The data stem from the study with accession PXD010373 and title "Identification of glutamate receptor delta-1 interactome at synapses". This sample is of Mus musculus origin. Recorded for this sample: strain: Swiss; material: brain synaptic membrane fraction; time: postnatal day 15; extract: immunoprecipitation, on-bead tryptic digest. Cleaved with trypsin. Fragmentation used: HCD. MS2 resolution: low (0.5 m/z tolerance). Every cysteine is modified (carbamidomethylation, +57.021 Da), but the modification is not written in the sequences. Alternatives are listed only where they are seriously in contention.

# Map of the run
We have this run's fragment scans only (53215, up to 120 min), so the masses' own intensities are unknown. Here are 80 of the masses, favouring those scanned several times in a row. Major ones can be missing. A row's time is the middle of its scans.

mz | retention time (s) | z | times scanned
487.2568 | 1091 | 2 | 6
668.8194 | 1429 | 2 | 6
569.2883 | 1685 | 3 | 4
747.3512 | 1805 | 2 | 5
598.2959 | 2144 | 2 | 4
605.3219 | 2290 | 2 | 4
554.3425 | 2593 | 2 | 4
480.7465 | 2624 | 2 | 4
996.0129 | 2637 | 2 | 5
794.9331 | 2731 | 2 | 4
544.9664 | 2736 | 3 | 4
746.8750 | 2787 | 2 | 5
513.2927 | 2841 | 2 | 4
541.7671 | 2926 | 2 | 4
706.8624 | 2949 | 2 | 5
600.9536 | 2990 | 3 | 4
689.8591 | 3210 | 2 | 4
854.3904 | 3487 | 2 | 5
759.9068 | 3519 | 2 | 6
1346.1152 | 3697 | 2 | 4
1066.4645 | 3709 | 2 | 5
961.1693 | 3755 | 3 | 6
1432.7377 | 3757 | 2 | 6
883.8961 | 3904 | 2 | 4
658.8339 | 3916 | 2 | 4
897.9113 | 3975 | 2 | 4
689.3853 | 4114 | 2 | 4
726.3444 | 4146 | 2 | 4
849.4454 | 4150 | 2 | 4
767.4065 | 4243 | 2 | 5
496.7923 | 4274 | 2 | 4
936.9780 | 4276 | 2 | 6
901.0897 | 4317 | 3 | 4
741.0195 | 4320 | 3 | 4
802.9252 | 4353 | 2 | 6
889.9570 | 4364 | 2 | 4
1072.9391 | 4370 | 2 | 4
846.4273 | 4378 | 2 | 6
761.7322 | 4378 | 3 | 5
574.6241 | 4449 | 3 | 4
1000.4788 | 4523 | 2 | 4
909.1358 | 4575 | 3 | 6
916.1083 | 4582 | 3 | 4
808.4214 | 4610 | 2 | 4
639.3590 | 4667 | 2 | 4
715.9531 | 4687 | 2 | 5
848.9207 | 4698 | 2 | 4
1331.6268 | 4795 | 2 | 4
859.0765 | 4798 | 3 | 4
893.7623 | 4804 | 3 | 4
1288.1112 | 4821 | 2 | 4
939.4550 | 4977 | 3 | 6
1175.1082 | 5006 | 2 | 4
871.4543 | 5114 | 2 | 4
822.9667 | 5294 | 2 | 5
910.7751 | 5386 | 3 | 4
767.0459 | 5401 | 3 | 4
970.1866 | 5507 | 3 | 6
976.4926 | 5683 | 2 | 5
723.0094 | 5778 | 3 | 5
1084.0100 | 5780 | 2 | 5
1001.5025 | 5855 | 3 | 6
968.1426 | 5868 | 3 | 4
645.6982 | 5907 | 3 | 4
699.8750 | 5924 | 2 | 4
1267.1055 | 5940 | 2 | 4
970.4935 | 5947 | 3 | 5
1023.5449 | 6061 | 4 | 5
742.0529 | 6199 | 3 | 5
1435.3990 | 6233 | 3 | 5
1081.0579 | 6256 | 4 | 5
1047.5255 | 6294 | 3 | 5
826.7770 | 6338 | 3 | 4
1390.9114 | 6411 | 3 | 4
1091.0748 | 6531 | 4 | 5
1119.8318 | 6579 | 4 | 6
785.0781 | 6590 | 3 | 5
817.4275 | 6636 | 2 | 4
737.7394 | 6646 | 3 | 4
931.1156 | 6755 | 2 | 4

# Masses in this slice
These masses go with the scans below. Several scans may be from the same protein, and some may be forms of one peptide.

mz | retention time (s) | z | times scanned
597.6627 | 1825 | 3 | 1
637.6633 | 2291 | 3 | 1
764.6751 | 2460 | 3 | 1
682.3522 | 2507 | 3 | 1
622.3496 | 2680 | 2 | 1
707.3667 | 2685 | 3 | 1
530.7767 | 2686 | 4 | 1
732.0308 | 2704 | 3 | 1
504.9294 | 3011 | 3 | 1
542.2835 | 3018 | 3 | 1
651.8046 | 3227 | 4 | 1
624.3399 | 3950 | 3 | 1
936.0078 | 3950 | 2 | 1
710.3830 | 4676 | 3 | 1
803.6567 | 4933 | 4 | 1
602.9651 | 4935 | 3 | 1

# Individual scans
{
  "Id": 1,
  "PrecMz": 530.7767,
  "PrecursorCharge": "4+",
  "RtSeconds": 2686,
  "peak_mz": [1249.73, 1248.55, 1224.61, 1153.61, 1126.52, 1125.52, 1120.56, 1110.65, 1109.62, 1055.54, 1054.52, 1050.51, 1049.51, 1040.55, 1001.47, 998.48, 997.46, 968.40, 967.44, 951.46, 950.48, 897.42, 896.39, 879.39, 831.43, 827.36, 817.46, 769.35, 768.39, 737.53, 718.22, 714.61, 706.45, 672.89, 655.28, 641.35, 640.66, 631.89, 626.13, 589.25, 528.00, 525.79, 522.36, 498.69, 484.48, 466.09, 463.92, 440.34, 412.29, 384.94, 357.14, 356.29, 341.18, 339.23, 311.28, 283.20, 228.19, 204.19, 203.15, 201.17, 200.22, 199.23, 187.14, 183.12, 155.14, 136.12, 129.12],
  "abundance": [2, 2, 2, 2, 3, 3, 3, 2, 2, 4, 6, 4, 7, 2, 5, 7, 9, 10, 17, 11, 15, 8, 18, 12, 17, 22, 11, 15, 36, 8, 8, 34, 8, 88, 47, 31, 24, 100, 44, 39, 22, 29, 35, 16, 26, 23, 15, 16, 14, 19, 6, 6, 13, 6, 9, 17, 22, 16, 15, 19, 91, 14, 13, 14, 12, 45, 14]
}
Putative peptide: NLQNRLEGEVAQLNEAHGK (very strong, 99%)
From: Family with sequence similarity 184, member A (Fam184a, E9PW83)
Labelled peaks:
y1-H2O	129.12
y2-NH3	187.14
a2	200.22
y2	204.19
b2	228.19
b3-NH3	339.23
y3	341.18
y7++	384.94
y4	412.29
y9++	484.48
b9++	528.00
y16+++ or y11-H2O++	589.25
y17+++	631.89
y6	655.28
y7	768.39
y7 13C	769.35
y8-NH3	879.39
y8	896.39
y8 13C	897.42
y9	967.44
y9 13C	968.40
y10-NH3	1049.51
y10-NH3 13C	1050.51
b9	1054.52
b9 13C	1055.54
a10	1125.52
b10	1153.61
b11	1224.61

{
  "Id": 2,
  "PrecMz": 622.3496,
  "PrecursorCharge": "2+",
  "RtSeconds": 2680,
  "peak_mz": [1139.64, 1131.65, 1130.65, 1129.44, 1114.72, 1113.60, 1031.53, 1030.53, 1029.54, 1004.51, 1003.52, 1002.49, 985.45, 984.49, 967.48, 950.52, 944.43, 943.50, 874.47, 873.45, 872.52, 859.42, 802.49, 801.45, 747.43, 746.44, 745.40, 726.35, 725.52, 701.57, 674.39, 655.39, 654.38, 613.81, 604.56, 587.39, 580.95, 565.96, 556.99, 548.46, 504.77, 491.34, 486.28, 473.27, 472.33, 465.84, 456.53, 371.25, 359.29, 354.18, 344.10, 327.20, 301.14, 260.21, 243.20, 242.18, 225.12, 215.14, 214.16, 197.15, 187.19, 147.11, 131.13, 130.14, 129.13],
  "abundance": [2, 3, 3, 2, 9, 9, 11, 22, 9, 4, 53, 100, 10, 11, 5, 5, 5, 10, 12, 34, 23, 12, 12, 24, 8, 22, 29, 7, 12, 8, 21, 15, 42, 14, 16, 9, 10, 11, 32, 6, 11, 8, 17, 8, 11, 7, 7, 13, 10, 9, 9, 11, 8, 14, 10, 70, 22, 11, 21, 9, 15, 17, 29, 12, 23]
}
Putative peptide: LQEQASDLVLK (very strong, 99%)
From: Family with sequence similarity 184, member A (Fam184a, E9PW83)
Labelled peaks:
y1-H2O	129.13
y1	147.11
a2	214.16
b2-NH3	225.12
b2	242.18
y2	260.21
b3-NH3	354.18
y3	359.29
b3	371.25
y4	472.33
y10-H2O++	556.99
y10++	565.96
y5	587.39
y6	674.39
y7	745.40
y8	873.45
y8 13C	874.47
b9-NH3	967.48
b9	984.49
y9	1002.49
y9 13C	1003.52
y10-NH3	1113.60
y10	1130.65

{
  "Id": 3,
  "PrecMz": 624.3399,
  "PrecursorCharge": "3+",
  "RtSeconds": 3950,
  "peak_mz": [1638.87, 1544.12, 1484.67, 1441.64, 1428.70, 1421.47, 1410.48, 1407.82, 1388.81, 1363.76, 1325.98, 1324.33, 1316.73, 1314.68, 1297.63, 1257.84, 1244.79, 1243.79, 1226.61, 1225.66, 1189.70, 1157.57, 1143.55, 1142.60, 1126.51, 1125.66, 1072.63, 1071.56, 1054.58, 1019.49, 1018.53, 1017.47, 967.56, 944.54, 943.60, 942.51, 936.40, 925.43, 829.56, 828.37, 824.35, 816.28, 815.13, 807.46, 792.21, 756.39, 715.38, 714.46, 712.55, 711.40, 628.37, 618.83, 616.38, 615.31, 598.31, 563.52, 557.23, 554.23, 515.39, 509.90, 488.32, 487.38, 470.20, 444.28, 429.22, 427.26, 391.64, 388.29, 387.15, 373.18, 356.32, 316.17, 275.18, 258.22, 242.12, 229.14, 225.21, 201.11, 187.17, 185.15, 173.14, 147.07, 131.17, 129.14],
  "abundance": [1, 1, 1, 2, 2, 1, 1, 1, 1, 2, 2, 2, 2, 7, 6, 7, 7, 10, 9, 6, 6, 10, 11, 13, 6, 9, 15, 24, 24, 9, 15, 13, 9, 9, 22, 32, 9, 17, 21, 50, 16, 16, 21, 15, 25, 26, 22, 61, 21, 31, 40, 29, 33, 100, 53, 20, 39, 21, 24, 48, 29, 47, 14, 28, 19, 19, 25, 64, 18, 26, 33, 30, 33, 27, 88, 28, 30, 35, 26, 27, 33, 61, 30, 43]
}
Putative peptide: LQMALATAENNVQVLQK (very strong, 99%)
From: Family with sequence similarity 184, member A (Fam184a, E9PW83)
Labelled peaks:
y1-H2O	129.14
y1	147.07
b3++	187.17
b2-NH3	225.21
b2	242.12
y2-NH3	258.22
y2	275.18
b3	373.18
y3	388.29
b8-H2O++	391.64
b4-NH3	427.26
b4	444.28
y4-NH3	470.20
y4	487.38
b5	557.23
y5-NH3	598.31
y5	615.31
y5 13C	616.38
b6	628.37
b7-H2O	711.40
y6	714.46
y6 13C	715.38
y7	828.37
y7 13C	829.56
y8	942.51
y8 13C	943.60
y9-NH3	1054.58
y9	1071.56
y9 13C	1072.63
y10	1142.60
y10 13C	1143.55
b11	1157.57
y11-H2O	1225.66
y11-NH3	1226.61
y11	1243.79
y11 13C	1244.79
y12-NH3	1297.63
y12	1314.68

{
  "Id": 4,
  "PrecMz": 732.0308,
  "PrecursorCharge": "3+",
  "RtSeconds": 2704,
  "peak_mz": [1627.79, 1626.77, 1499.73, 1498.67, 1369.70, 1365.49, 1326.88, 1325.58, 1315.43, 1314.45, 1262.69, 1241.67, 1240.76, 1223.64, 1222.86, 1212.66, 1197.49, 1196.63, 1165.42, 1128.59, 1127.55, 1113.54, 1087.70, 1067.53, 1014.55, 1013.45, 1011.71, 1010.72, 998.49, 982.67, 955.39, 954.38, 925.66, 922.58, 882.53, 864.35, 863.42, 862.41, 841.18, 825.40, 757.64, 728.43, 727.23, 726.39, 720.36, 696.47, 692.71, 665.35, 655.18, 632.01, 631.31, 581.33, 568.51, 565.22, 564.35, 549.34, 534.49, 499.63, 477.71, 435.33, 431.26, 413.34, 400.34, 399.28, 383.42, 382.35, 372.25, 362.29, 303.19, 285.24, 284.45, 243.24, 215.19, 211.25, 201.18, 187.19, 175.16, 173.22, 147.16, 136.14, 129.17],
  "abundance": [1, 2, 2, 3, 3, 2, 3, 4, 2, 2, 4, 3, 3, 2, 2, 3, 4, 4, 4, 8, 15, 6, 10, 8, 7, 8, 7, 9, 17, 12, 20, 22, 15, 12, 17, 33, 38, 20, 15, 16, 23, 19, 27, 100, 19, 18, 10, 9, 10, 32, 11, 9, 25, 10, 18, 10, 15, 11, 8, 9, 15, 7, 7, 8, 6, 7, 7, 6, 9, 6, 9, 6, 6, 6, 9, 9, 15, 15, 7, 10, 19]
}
Putative peptide: QRLTQELEELEEQHQQR (very strong, 99%)
From: Family with sequence similarity 184, member A (Fam184a, E9PW83)
Labelled peaks:
y1	175.16
y2	303.19
y3	431.26
b7++	435.33
y7++	477.71
b8++	499.63
y8++	534.49
b9++	564.35
y5	696.47
p-H2O+++	726.39
y6	825.40
b14++	882.53
y7	954.38
b8	998.49
b16++	1010.72
y8	1067.53
b9	1127.55
b9 13C	1128.59
y9	1196.63
b10	1240.76
b10 13C	1241.67
y10	1325.58
b11	1369.70
b12	1498.67
b12 13C	1499.73
b13	1626.77
b13 13C	1627.79

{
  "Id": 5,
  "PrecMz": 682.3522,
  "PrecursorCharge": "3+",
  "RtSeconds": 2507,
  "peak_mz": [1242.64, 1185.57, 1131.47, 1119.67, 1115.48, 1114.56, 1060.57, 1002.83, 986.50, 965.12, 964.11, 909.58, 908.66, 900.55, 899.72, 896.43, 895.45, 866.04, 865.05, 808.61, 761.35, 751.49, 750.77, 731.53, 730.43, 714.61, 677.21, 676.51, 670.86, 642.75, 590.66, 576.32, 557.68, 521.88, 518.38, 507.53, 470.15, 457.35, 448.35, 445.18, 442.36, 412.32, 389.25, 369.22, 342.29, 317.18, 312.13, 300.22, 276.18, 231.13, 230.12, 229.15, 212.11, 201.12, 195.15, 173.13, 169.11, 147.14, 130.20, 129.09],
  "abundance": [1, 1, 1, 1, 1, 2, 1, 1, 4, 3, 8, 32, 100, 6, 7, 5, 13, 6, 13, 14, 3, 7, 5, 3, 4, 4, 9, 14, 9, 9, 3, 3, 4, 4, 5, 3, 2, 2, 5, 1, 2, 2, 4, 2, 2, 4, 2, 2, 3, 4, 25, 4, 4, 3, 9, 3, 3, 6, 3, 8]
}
Putative peptide: TQSLDEEQKQQVLELEK (very strong, 99%)
From: Family with sequence similarity 184, member A (Fam184a, E9PW83)
Labelled peaks:
y1-H2O	129.09
y1	147.14
y3++	195.15
b2-H2O	212.11
b2	230.12
y2	276.18
b3	317.18
y3	389.25
y4	518.38
y16-H2O+++	642.75
p-H2O+++	676.51
y6	730.43
y12++	750.77
y13++	808.61
y14++	865.05
y15++	908.66
y8	986.50
y9	1114.56
y9 13C	1115.48
y10	1242.64

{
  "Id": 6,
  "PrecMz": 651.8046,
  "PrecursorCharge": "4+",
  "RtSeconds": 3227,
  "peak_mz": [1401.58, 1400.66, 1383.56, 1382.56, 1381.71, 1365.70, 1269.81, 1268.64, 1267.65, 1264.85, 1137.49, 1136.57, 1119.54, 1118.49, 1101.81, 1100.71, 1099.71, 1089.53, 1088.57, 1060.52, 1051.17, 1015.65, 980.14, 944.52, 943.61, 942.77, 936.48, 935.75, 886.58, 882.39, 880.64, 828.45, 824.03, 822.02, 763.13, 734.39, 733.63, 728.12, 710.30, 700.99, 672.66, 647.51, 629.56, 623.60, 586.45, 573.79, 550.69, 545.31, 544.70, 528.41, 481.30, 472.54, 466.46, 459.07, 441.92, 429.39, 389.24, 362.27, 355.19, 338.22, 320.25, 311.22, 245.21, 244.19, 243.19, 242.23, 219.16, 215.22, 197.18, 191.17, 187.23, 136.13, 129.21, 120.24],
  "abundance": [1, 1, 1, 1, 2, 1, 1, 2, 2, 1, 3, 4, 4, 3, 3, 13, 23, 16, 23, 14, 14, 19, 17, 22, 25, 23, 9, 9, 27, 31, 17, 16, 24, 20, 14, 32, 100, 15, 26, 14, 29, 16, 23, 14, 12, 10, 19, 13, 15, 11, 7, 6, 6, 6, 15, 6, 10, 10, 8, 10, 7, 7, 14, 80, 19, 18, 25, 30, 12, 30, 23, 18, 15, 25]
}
Putative peptide: FATSPAAAQLAGHNMDYSQDMHLK (very strong, 99%)
From: Family with sequence similarity 184, member A (Fam184a, E9PW83)
Labelled peaks:
imm(Y)	136.13
a2	191.17
b2	219.16
y2-H2O	242.23
y2-NH3	243.19
b3	320.25
b4-H2O	389.24
y4	528.41
p-H2O++++	647.51
y20+++	733.63
y14++	824.03
b9-NH3	828.45
y15++	880.64
y17++	980.14
y18++	1015.65
y19++	1051.17
y20++	1099.71
y9-H2O	1118.49
y9-NH3	1119.54
y9	1136.57
y9 13C	1137.49

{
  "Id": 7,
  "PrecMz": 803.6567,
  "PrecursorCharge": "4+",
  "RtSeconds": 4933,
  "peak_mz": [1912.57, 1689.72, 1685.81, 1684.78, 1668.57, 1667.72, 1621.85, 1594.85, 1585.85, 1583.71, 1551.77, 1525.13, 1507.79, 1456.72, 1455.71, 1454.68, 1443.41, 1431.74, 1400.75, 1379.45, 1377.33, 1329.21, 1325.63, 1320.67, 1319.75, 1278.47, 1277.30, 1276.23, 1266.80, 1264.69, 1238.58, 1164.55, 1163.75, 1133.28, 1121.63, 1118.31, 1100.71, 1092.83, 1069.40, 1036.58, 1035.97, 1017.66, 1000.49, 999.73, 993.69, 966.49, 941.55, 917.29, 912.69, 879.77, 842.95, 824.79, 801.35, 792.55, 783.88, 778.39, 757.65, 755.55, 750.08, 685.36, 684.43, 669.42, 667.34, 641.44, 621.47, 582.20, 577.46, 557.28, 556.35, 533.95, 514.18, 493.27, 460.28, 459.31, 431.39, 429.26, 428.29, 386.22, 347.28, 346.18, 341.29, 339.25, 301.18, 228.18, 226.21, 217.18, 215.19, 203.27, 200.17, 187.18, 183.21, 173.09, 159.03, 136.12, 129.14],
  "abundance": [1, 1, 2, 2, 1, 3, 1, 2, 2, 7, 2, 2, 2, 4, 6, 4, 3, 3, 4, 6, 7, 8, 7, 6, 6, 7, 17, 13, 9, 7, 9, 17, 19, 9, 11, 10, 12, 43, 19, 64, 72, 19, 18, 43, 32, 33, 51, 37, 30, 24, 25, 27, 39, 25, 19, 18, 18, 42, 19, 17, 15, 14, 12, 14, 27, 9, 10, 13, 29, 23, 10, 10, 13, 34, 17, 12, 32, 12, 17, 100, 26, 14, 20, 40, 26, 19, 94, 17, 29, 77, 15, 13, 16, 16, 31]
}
Putative peptide: TLMIPGPQLKPWEEYEETQGEAQKPQLA (strong, 90%)
From: Large ribosomal subunit protein mL45 (Mrpl45, Q9D0Q7)
Labelled peaks:
imm(Y)	136.12
imm(W)	159.03
a2	187.18
y2	203.27
b2	215.19
b3	346.18
y4	428.29
y4 13C	429.26
b4	459.31
b4 13C	460.28
y5 or b5	556.35
y6-NH3	667.34
y6	684.43
y7	755.55
y9	941.55
b22++	1264.69
y24++	1377.33

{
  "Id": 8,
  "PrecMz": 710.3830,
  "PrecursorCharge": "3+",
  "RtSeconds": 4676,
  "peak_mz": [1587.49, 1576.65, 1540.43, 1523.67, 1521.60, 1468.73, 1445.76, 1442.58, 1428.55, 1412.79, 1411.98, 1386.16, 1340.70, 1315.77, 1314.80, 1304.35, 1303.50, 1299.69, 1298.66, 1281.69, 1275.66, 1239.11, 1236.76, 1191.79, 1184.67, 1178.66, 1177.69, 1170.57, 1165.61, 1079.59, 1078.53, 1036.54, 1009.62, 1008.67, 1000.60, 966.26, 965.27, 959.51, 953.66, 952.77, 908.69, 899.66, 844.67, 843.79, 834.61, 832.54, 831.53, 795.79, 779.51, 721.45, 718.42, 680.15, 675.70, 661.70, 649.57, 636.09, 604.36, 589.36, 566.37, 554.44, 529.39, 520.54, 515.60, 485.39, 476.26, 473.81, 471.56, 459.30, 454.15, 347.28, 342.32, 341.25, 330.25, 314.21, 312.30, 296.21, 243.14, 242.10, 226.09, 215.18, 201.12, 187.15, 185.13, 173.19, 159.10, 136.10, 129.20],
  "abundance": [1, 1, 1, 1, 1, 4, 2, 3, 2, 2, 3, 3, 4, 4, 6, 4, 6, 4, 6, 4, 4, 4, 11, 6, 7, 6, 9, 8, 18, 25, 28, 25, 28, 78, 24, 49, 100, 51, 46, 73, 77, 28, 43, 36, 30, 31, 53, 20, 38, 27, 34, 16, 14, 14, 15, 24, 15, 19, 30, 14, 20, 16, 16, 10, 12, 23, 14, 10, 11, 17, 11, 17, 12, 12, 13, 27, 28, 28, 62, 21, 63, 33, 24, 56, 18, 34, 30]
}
Putative peptide: LSLEEDKNQLQLELESLK (very strong, 99%)
From: Family with sequence similarity 184, member A (Fam184a, E9PW83)
Labelled peaks:
y1-H2O	129.20
a2	173.19
b2	201.12
y2-H2O	242.10
y2-NH3	243.14
b3-H2O	296.21
b3	314.21
y3-NH3	330.25
y3	347.28
y4-NH3	459.30
y4	476.26
b9++	529.39
y5	589.36
y6	718.42
y13++	779.51
y7	831.53
y7 13C	832.54
y14++	843.79
y15-H2O++	899.66
y15++	908.69
y8	959.51
y16++	965.27
y17++	1008.67
b10	1170.57
b11-NH3	1281.69
b11	1298.66
b11 13C	1299.69
y11	1314.80
y11 13C	1315.77
b12	1411.98
b12 13C	1412.79
y12	1442.58

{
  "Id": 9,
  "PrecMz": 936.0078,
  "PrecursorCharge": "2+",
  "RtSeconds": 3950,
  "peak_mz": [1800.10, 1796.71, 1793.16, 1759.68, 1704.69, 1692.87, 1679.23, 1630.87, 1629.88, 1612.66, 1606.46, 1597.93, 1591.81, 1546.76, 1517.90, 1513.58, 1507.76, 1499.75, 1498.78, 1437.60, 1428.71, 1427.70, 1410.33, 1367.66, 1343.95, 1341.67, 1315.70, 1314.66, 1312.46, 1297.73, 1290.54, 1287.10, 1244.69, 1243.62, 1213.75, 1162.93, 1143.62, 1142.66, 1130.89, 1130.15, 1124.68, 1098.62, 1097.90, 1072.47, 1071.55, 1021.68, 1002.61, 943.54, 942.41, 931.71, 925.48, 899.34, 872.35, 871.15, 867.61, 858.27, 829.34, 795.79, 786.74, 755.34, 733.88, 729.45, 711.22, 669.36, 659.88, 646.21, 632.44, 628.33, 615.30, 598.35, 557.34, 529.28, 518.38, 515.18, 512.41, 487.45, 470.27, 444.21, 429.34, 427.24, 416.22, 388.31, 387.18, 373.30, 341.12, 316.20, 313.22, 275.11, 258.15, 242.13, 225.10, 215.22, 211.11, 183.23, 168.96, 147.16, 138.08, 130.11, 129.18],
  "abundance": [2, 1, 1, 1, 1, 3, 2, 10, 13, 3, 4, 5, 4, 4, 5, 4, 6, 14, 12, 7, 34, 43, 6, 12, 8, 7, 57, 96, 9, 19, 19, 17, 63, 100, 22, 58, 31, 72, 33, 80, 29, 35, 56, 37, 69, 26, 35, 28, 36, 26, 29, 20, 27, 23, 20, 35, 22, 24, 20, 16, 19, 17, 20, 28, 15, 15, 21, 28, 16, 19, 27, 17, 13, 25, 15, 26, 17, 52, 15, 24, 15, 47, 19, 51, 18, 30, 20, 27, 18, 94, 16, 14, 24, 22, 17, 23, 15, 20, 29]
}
The same neutral mass as scan 3, in a different charge state and at about the same time. The peaks in common include that scan's y2, y3, y5, y8, y9, y10, y11 and y12.
Putative peptide: LQMALATAENNVQVLQK (very strong, 99%)
From: Family with sequence similarity 184, member A (Fam184a, E9PW83)
Labelled peaks:
y1	147.16
b2-NH3	225.10
b2	242.13
y2-NH3	258.15
y2	275.11
b3	373.30
y3	388.31
a4	416.22
b4-NH3	427.24
b4	444.21
y4-NH3	470.27
a5	529.28
b5	557.34
y5-NH3	598.35
y5	615.30
b6	628.33
b7	729.45
y8-NH3	925.48
y8	942.41
y9	1071.55
y9 13C	1072.47
y10-H2O	1124.68
y10	1142.66
y10 13C	1143.62
y11	1243.62
y11 13C	1244.69
y12-NH3	1297.73
y12	1314.66
y12 13C	1315.70
b13-NH3	1367.66
y13	1427.70
y13 13C	1428.71
y14	1498.78
y15	1629.88
y15 13C	1630.87

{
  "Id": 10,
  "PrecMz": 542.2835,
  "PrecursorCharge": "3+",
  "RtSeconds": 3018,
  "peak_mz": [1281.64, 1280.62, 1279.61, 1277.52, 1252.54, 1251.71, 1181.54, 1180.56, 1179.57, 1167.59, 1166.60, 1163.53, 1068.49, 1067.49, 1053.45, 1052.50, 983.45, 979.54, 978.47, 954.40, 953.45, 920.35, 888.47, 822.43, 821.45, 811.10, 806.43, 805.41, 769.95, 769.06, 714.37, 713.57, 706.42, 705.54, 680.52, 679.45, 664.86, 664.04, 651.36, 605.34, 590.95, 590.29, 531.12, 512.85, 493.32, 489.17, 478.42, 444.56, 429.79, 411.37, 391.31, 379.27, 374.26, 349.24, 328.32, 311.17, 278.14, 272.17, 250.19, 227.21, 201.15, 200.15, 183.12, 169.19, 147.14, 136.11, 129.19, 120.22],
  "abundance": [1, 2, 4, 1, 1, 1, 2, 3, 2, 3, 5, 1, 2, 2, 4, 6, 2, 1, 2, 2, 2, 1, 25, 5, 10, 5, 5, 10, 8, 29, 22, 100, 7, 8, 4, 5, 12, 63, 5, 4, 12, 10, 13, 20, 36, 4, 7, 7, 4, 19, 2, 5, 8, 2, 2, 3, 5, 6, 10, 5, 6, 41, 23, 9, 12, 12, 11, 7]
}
Putative peptide: AQVFYERELDNLK (very strong, 99%)
From: Family with sequence similarity 184, member A (Fam184a, E9PW83)
Labelled peaks:
imm(F)	120.22
y1-H2O	129.19
imm(Y)	136.11
y1	147.14
b2-NH3	183.12
b2	200.15
y3	374.26
y7++	444.56
y4	489.17
y9++	590.29
y10++	664.04
y11++	713.57
y9	1179.57
b10	1251.71
b10 13C	1252.54

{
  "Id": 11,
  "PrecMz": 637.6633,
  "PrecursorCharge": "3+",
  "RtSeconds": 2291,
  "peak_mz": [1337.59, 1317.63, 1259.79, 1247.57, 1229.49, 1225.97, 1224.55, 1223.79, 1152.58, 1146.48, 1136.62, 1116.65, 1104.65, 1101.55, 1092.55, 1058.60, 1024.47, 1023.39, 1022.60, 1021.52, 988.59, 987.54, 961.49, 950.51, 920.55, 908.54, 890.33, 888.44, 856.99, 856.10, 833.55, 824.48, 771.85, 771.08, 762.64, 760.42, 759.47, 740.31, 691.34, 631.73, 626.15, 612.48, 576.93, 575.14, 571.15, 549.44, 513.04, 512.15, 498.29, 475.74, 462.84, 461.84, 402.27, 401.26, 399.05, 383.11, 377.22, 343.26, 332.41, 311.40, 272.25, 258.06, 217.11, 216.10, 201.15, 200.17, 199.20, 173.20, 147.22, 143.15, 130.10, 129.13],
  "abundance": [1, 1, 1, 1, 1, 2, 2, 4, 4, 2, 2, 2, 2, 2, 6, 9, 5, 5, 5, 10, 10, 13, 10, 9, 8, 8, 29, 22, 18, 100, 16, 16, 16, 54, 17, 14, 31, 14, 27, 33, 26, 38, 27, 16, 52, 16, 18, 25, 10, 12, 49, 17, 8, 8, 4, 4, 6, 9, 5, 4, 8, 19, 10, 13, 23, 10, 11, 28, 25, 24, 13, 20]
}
Putative peptide: AEGLHRMEVEALNNTVK (very strong, 99%)
From: Family with sequence similarity 184, member A (Fam184a, E9PW83)
Labelled peaks:
y1-H2O	129.13
y1	147.22
a2	173.20
b2	201.15
b3	258.06
a4	343.26
b8++	462.84
b9++	512.15
y15+++	571.15
y5	575.14
b10++	576.93
b11++	612.48
p-H2O+++	631.73
y7	759.47
y7 13C	760.42
y13++	771.08
b15-H2O++	824.48
b15++	833.55
y15++	856.10
y8	888.44
y16++	920.55
y9	987.54
y9 13C	988.59
b9	1023.39
y10	1116.65
b10	1152.58
b11	1223.79
y11	1247.57

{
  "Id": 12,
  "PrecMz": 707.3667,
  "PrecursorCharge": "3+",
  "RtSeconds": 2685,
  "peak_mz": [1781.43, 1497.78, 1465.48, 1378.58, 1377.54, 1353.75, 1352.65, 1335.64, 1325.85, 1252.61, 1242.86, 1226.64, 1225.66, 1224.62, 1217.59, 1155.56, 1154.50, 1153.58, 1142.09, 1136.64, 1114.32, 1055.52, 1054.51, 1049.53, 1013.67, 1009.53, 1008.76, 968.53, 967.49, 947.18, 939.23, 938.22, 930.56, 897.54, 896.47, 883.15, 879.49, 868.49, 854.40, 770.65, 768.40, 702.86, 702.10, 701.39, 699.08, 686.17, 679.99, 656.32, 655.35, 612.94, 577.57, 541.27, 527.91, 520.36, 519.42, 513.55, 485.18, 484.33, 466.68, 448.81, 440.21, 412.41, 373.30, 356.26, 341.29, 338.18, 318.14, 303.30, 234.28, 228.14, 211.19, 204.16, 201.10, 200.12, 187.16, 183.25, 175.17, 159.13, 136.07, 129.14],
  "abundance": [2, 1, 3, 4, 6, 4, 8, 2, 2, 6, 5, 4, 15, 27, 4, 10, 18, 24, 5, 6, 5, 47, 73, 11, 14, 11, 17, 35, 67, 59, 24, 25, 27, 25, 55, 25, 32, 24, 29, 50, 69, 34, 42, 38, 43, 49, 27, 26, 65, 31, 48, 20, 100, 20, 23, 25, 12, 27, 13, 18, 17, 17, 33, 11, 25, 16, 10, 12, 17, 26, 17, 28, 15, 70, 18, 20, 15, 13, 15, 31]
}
The same neutral mass as scan 1, in a different charge state and at about the same time. Recurring here: that scan's b11, y2, y3, y6, y7, y8, y9 and y9++.
Putative peptide: NLQNRLEGEVAQLNEAHGK (very strong, 99%)
From: Family with sequence similarity 184, member A (Fam184a, E9PW83)
Labelled peaks:
y1-H2O	129.14
y2-NH3	187.16
a2	200.12
y2	204.16
b2-NH3	211.19
b2	228.14
b3-H2O	338.18
y3	341.29
b3	356.26
y4 or y12-H2O+++	412.41
y8++	448.81
y9++	484.33
b9++	527.91
y5	541.27
b10++	577.57
b11++	612.94
y6	655.35
y6 13C	656.32
p-H2O+++	701.39
y7	768.40
b7	868.49
y16++	883.15
y8	896.47
y17-H2O++	938.22
y17++	947.18
y9	967.49
y9 13C	968.53
y10-NH3	1049.53
b9	1054.51
b9 13C	1055.52
b10-NH3	1136.64
b10	1153.58
b10 13C	1154.50
b11	1224.62
b11 13C	1225.66
y12	1252.61
b12-NH3	1335.64
b12	1352.65
b12 13C	1353.75

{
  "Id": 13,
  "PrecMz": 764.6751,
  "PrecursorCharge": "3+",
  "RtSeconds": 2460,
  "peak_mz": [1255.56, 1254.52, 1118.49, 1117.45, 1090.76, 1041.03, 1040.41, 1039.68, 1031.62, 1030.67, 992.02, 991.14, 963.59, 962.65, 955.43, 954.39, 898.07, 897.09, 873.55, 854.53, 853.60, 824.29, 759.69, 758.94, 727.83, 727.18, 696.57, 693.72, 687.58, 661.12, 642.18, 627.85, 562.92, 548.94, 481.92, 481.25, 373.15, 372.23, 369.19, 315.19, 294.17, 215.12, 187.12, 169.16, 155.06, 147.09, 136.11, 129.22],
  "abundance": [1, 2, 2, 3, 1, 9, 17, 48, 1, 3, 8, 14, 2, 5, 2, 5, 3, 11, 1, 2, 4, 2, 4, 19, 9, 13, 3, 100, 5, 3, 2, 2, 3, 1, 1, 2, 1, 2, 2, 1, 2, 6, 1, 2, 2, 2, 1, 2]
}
Putative peptide: [+42.0106]-ATPGMSWQHHYYGSSTSGPAK (very strong, 99%)
From: Family with sequence similarity 184, member A (Fam184a, E9PW83)
Labelled peaks:
b2	215.12
b4	369.19
y12++	627.85
y19+++	693.72
y13++	696.57
y20+++	727.18
p-H2O+++	758.94
y15++	853.60
y16++	897.09
y10	954.39
y10 13C	955.43
y17++	962.65
y18++	991.14
y19-H2O++	1030.67
y19++	1039.68
y11	1117.45
y11 13C	1118.49
y12	1254.52
y12 13C	1255.56

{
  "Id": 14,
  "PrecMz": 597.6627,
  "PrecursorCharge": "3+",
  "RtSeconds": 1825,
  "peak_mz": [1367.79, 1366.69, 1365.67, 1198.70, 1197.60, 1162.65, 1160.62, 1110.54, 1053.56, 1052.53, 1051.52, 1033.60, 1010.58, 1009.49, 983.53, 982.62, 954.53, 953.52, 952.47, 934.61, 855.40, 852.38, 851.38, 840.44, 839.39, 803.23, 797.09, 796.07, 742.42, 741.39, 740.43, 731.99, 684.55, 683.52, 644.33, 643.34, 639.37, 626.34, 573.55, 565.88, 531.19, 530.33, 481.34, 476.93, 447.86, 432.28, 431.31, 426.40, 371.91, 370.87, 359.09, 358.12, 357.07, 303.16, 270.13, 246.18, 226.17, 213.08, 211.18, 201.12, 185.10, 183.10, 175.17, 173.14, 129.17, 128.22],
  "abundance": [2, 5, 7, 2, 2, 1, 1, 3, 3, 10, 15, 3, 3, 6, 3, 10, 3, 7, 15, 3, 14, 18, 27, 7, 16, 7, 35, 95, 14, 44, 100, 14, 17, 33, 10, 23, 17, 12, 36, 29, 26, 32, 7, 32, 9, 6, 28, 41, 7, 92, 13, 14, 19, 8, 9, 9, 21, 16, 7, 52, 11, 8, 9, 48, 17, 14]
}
Putative peptide: VTPKPASTGPDPLVQQR (very strong, 99%)
From: Cyclin-dependent kinase 5 activator 2 (Cdk5r2, O35926)
Labelled peaks:
a2	173.14
y1	175.17
b2-H2O	183.10
b2	201.12
a3	270.13
y2	303.16
y6++	370.87
b4	426.40
y3	431.31
y3 13C	432.28
y8++	476.93
y4	530.33
b12-H2O++	565.88
y5	643.34
y5 13C	644.33
y13++	683.52
y6	740.43
y6 13C	741.39
y15++	796.07
b9	839.39
b9 13C	840.44
y7	855.40
y8-H2O	934.61
y8	952.47
y8 13C	953.52
y9	1009.49
y9 13C	1010.58
b11-H2O	1033.60
b11	1051.52
b11 13C	1052.53
y10	1110.54
y11	1197.60
y11 13C	1198.70
y13	1365.67
y13 13C	1366.69

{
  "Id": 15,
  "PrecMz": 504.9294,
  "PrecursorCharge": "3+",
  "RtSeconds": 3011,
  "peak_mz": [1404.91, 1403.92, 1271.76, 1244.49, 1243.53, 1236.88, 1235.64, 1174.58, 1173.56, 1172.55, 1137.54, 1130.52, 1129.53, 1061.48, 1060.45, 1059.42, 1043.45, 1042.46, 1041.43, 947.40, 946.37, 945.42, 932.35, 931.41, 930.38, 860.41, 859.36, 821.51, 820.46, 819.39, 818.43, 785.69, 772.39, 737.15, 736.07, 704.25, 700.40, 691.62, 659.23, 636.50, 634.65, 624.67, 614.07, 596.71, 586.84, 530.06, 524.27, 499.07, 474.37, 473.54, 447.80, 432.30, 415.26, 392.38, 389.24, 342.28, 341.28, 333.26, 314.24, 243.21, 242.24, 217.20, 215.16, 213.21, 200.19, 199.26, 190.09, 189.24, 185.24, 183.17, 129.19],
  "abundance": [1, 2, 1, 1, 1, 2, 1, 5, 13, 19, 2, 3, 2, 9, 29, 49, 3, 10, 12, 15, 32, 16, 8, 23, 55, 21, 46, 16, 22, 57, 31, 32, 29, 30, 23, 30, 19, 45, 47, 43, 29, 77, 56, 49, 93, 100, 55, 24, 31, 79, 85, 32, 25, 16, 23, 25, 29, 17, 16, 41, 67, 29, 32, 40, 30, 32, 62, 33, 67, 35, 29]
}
Putative peptide: IQVLEASLEDHMK (very strong, 99%)
From: Family with sequence similarity 184, member A (Fam184a, E9PW83)
Labelled peaks:
b2	242.24
b3	341.28
y3	415.26
p-H2O+++	499.07
y4 or y9++	530.06
y10++	586.84
y11++	636.50
y5	659.23
y12++	700.40
y6	772.39
y7	859.36
y7 13C	860.41
y8	930.38
y8 13C	931.41
y9-H2O	1041.43
y9-H2O 13C	1042.46
y9	1059.42
y9 13C	1060.45
y10	1172.55
y10 13C	1173.56
b11	1235.64

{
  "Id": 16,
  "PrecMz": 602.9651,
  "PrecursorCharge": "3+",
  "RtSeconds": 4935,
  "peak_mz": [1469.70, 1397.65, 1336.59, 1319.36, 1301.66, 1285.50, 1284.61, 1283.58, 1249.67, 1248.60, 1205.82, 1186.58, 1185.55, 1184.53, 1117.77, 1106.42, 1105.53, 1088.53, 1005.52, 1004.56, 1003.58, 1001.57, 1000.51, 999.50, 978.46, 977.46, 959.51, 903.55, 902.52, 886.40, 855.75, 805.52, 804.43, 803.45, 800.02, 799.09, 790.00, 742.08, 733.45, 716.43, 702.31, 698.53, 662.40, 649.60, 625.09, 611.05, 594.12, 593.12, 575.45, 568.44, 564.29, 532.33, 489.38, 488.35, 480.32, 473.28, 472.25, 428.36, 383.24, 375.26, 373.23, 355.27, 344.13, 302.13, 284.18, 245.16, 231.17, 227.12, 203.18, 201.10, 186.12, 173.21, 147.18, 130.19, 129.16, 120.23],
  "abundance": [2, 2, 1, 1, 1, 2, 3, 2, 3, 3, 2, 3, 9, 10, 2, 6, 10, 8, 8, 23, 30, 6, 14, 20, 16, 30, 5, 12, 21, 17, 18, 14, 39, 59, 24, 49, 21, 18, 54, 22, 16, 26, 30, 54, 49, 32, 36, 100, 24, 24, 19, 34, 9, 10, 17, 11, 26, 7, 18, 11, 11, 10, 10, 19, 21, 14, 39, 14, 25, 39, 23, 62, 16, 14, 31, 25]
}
Putative peptide: TELQMVQDEASSLLDK (very strong, 99%)
From: Family with sequence similarity 184, member A (Fam184a, E9PW83)
Labelled peaks:
y1-H2O	129.16
y1	147.18
a2	203.18
b2	231.17
b5++	302.13
b3	344.13
y3	375.26
b4	472.25
y9-H2O++	480.32
y4	488.35
b10-H2O++	564.29
y5	575.45
y6	662.40
b6	702.31
y7-NH3	716.43
y7	733.45
y9-H2O	959.51
y9	977.46
y9 13C	978.46
y10-NH3	1088.53
y10	1105.53
y10 13C	1106.42

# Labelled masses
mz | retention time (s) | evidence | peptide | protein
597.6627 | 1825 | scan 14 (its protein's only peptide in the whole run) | VTPKPASTGPDPLVQQR | Cdk5r2 (rests on one peptide)
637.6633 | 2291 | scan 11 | AEGLHRMEVEALNNTVK | Fam184a
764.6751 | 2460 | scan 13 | [+42.0106]-ATPGMSWQHHYYGSSTSGPAK | Fam184a
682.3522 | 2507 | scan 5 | TQSLDEEQKQQVLELEK | Fam184a
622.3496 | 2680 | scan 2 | LQEQASDLVLK | Fam184a
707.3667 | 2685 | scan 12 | NLQNRLEGEVAQLNEAHGK | Fam184a
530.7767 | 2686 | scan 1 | NLQNRLEGEVAQLNEAHGK | Fam184a
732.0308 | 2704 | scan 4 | QRLTQELEELEEQHQQR | Fam184a
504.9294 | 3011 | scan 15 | IQVLEASLEDHMK | Fam184a
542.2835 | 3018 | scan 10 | AQVFYERELDNLK | Fam184a
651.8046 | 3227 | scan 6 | FATSPAAAQLAGHNMDYSQDMHLK | Fam184a
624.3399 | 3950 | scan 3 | LQMALATAENNVQVLQK | Fam184a
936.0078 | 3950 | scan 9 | LQMALATAENNVQVLQK | Fam184a
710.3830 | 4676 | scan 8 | LSLEEDKNQLQLELESLK | Fam184a
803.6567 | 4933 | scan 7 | TLMIPGPQLKPWEEYEETQGEAQKPQLA | Mrpl45
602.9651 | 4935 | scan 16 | TELQMVQDEASSLLDK | Fam184a

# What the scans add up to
- Scans 1, 2, 3, 4, 5, 6, 8, 9, 10, 11, 12, 13, 15 and 16: 12 peptides of Family with sequence similarity 184, member A (Fam184a, E9PW83). These scans cover residues 2-46, 111-123, 222-238, 258-270, 310-325, 329-345, 375-385, 431-447, 466-484, 524-541 and 730-746 of its 1143 residues.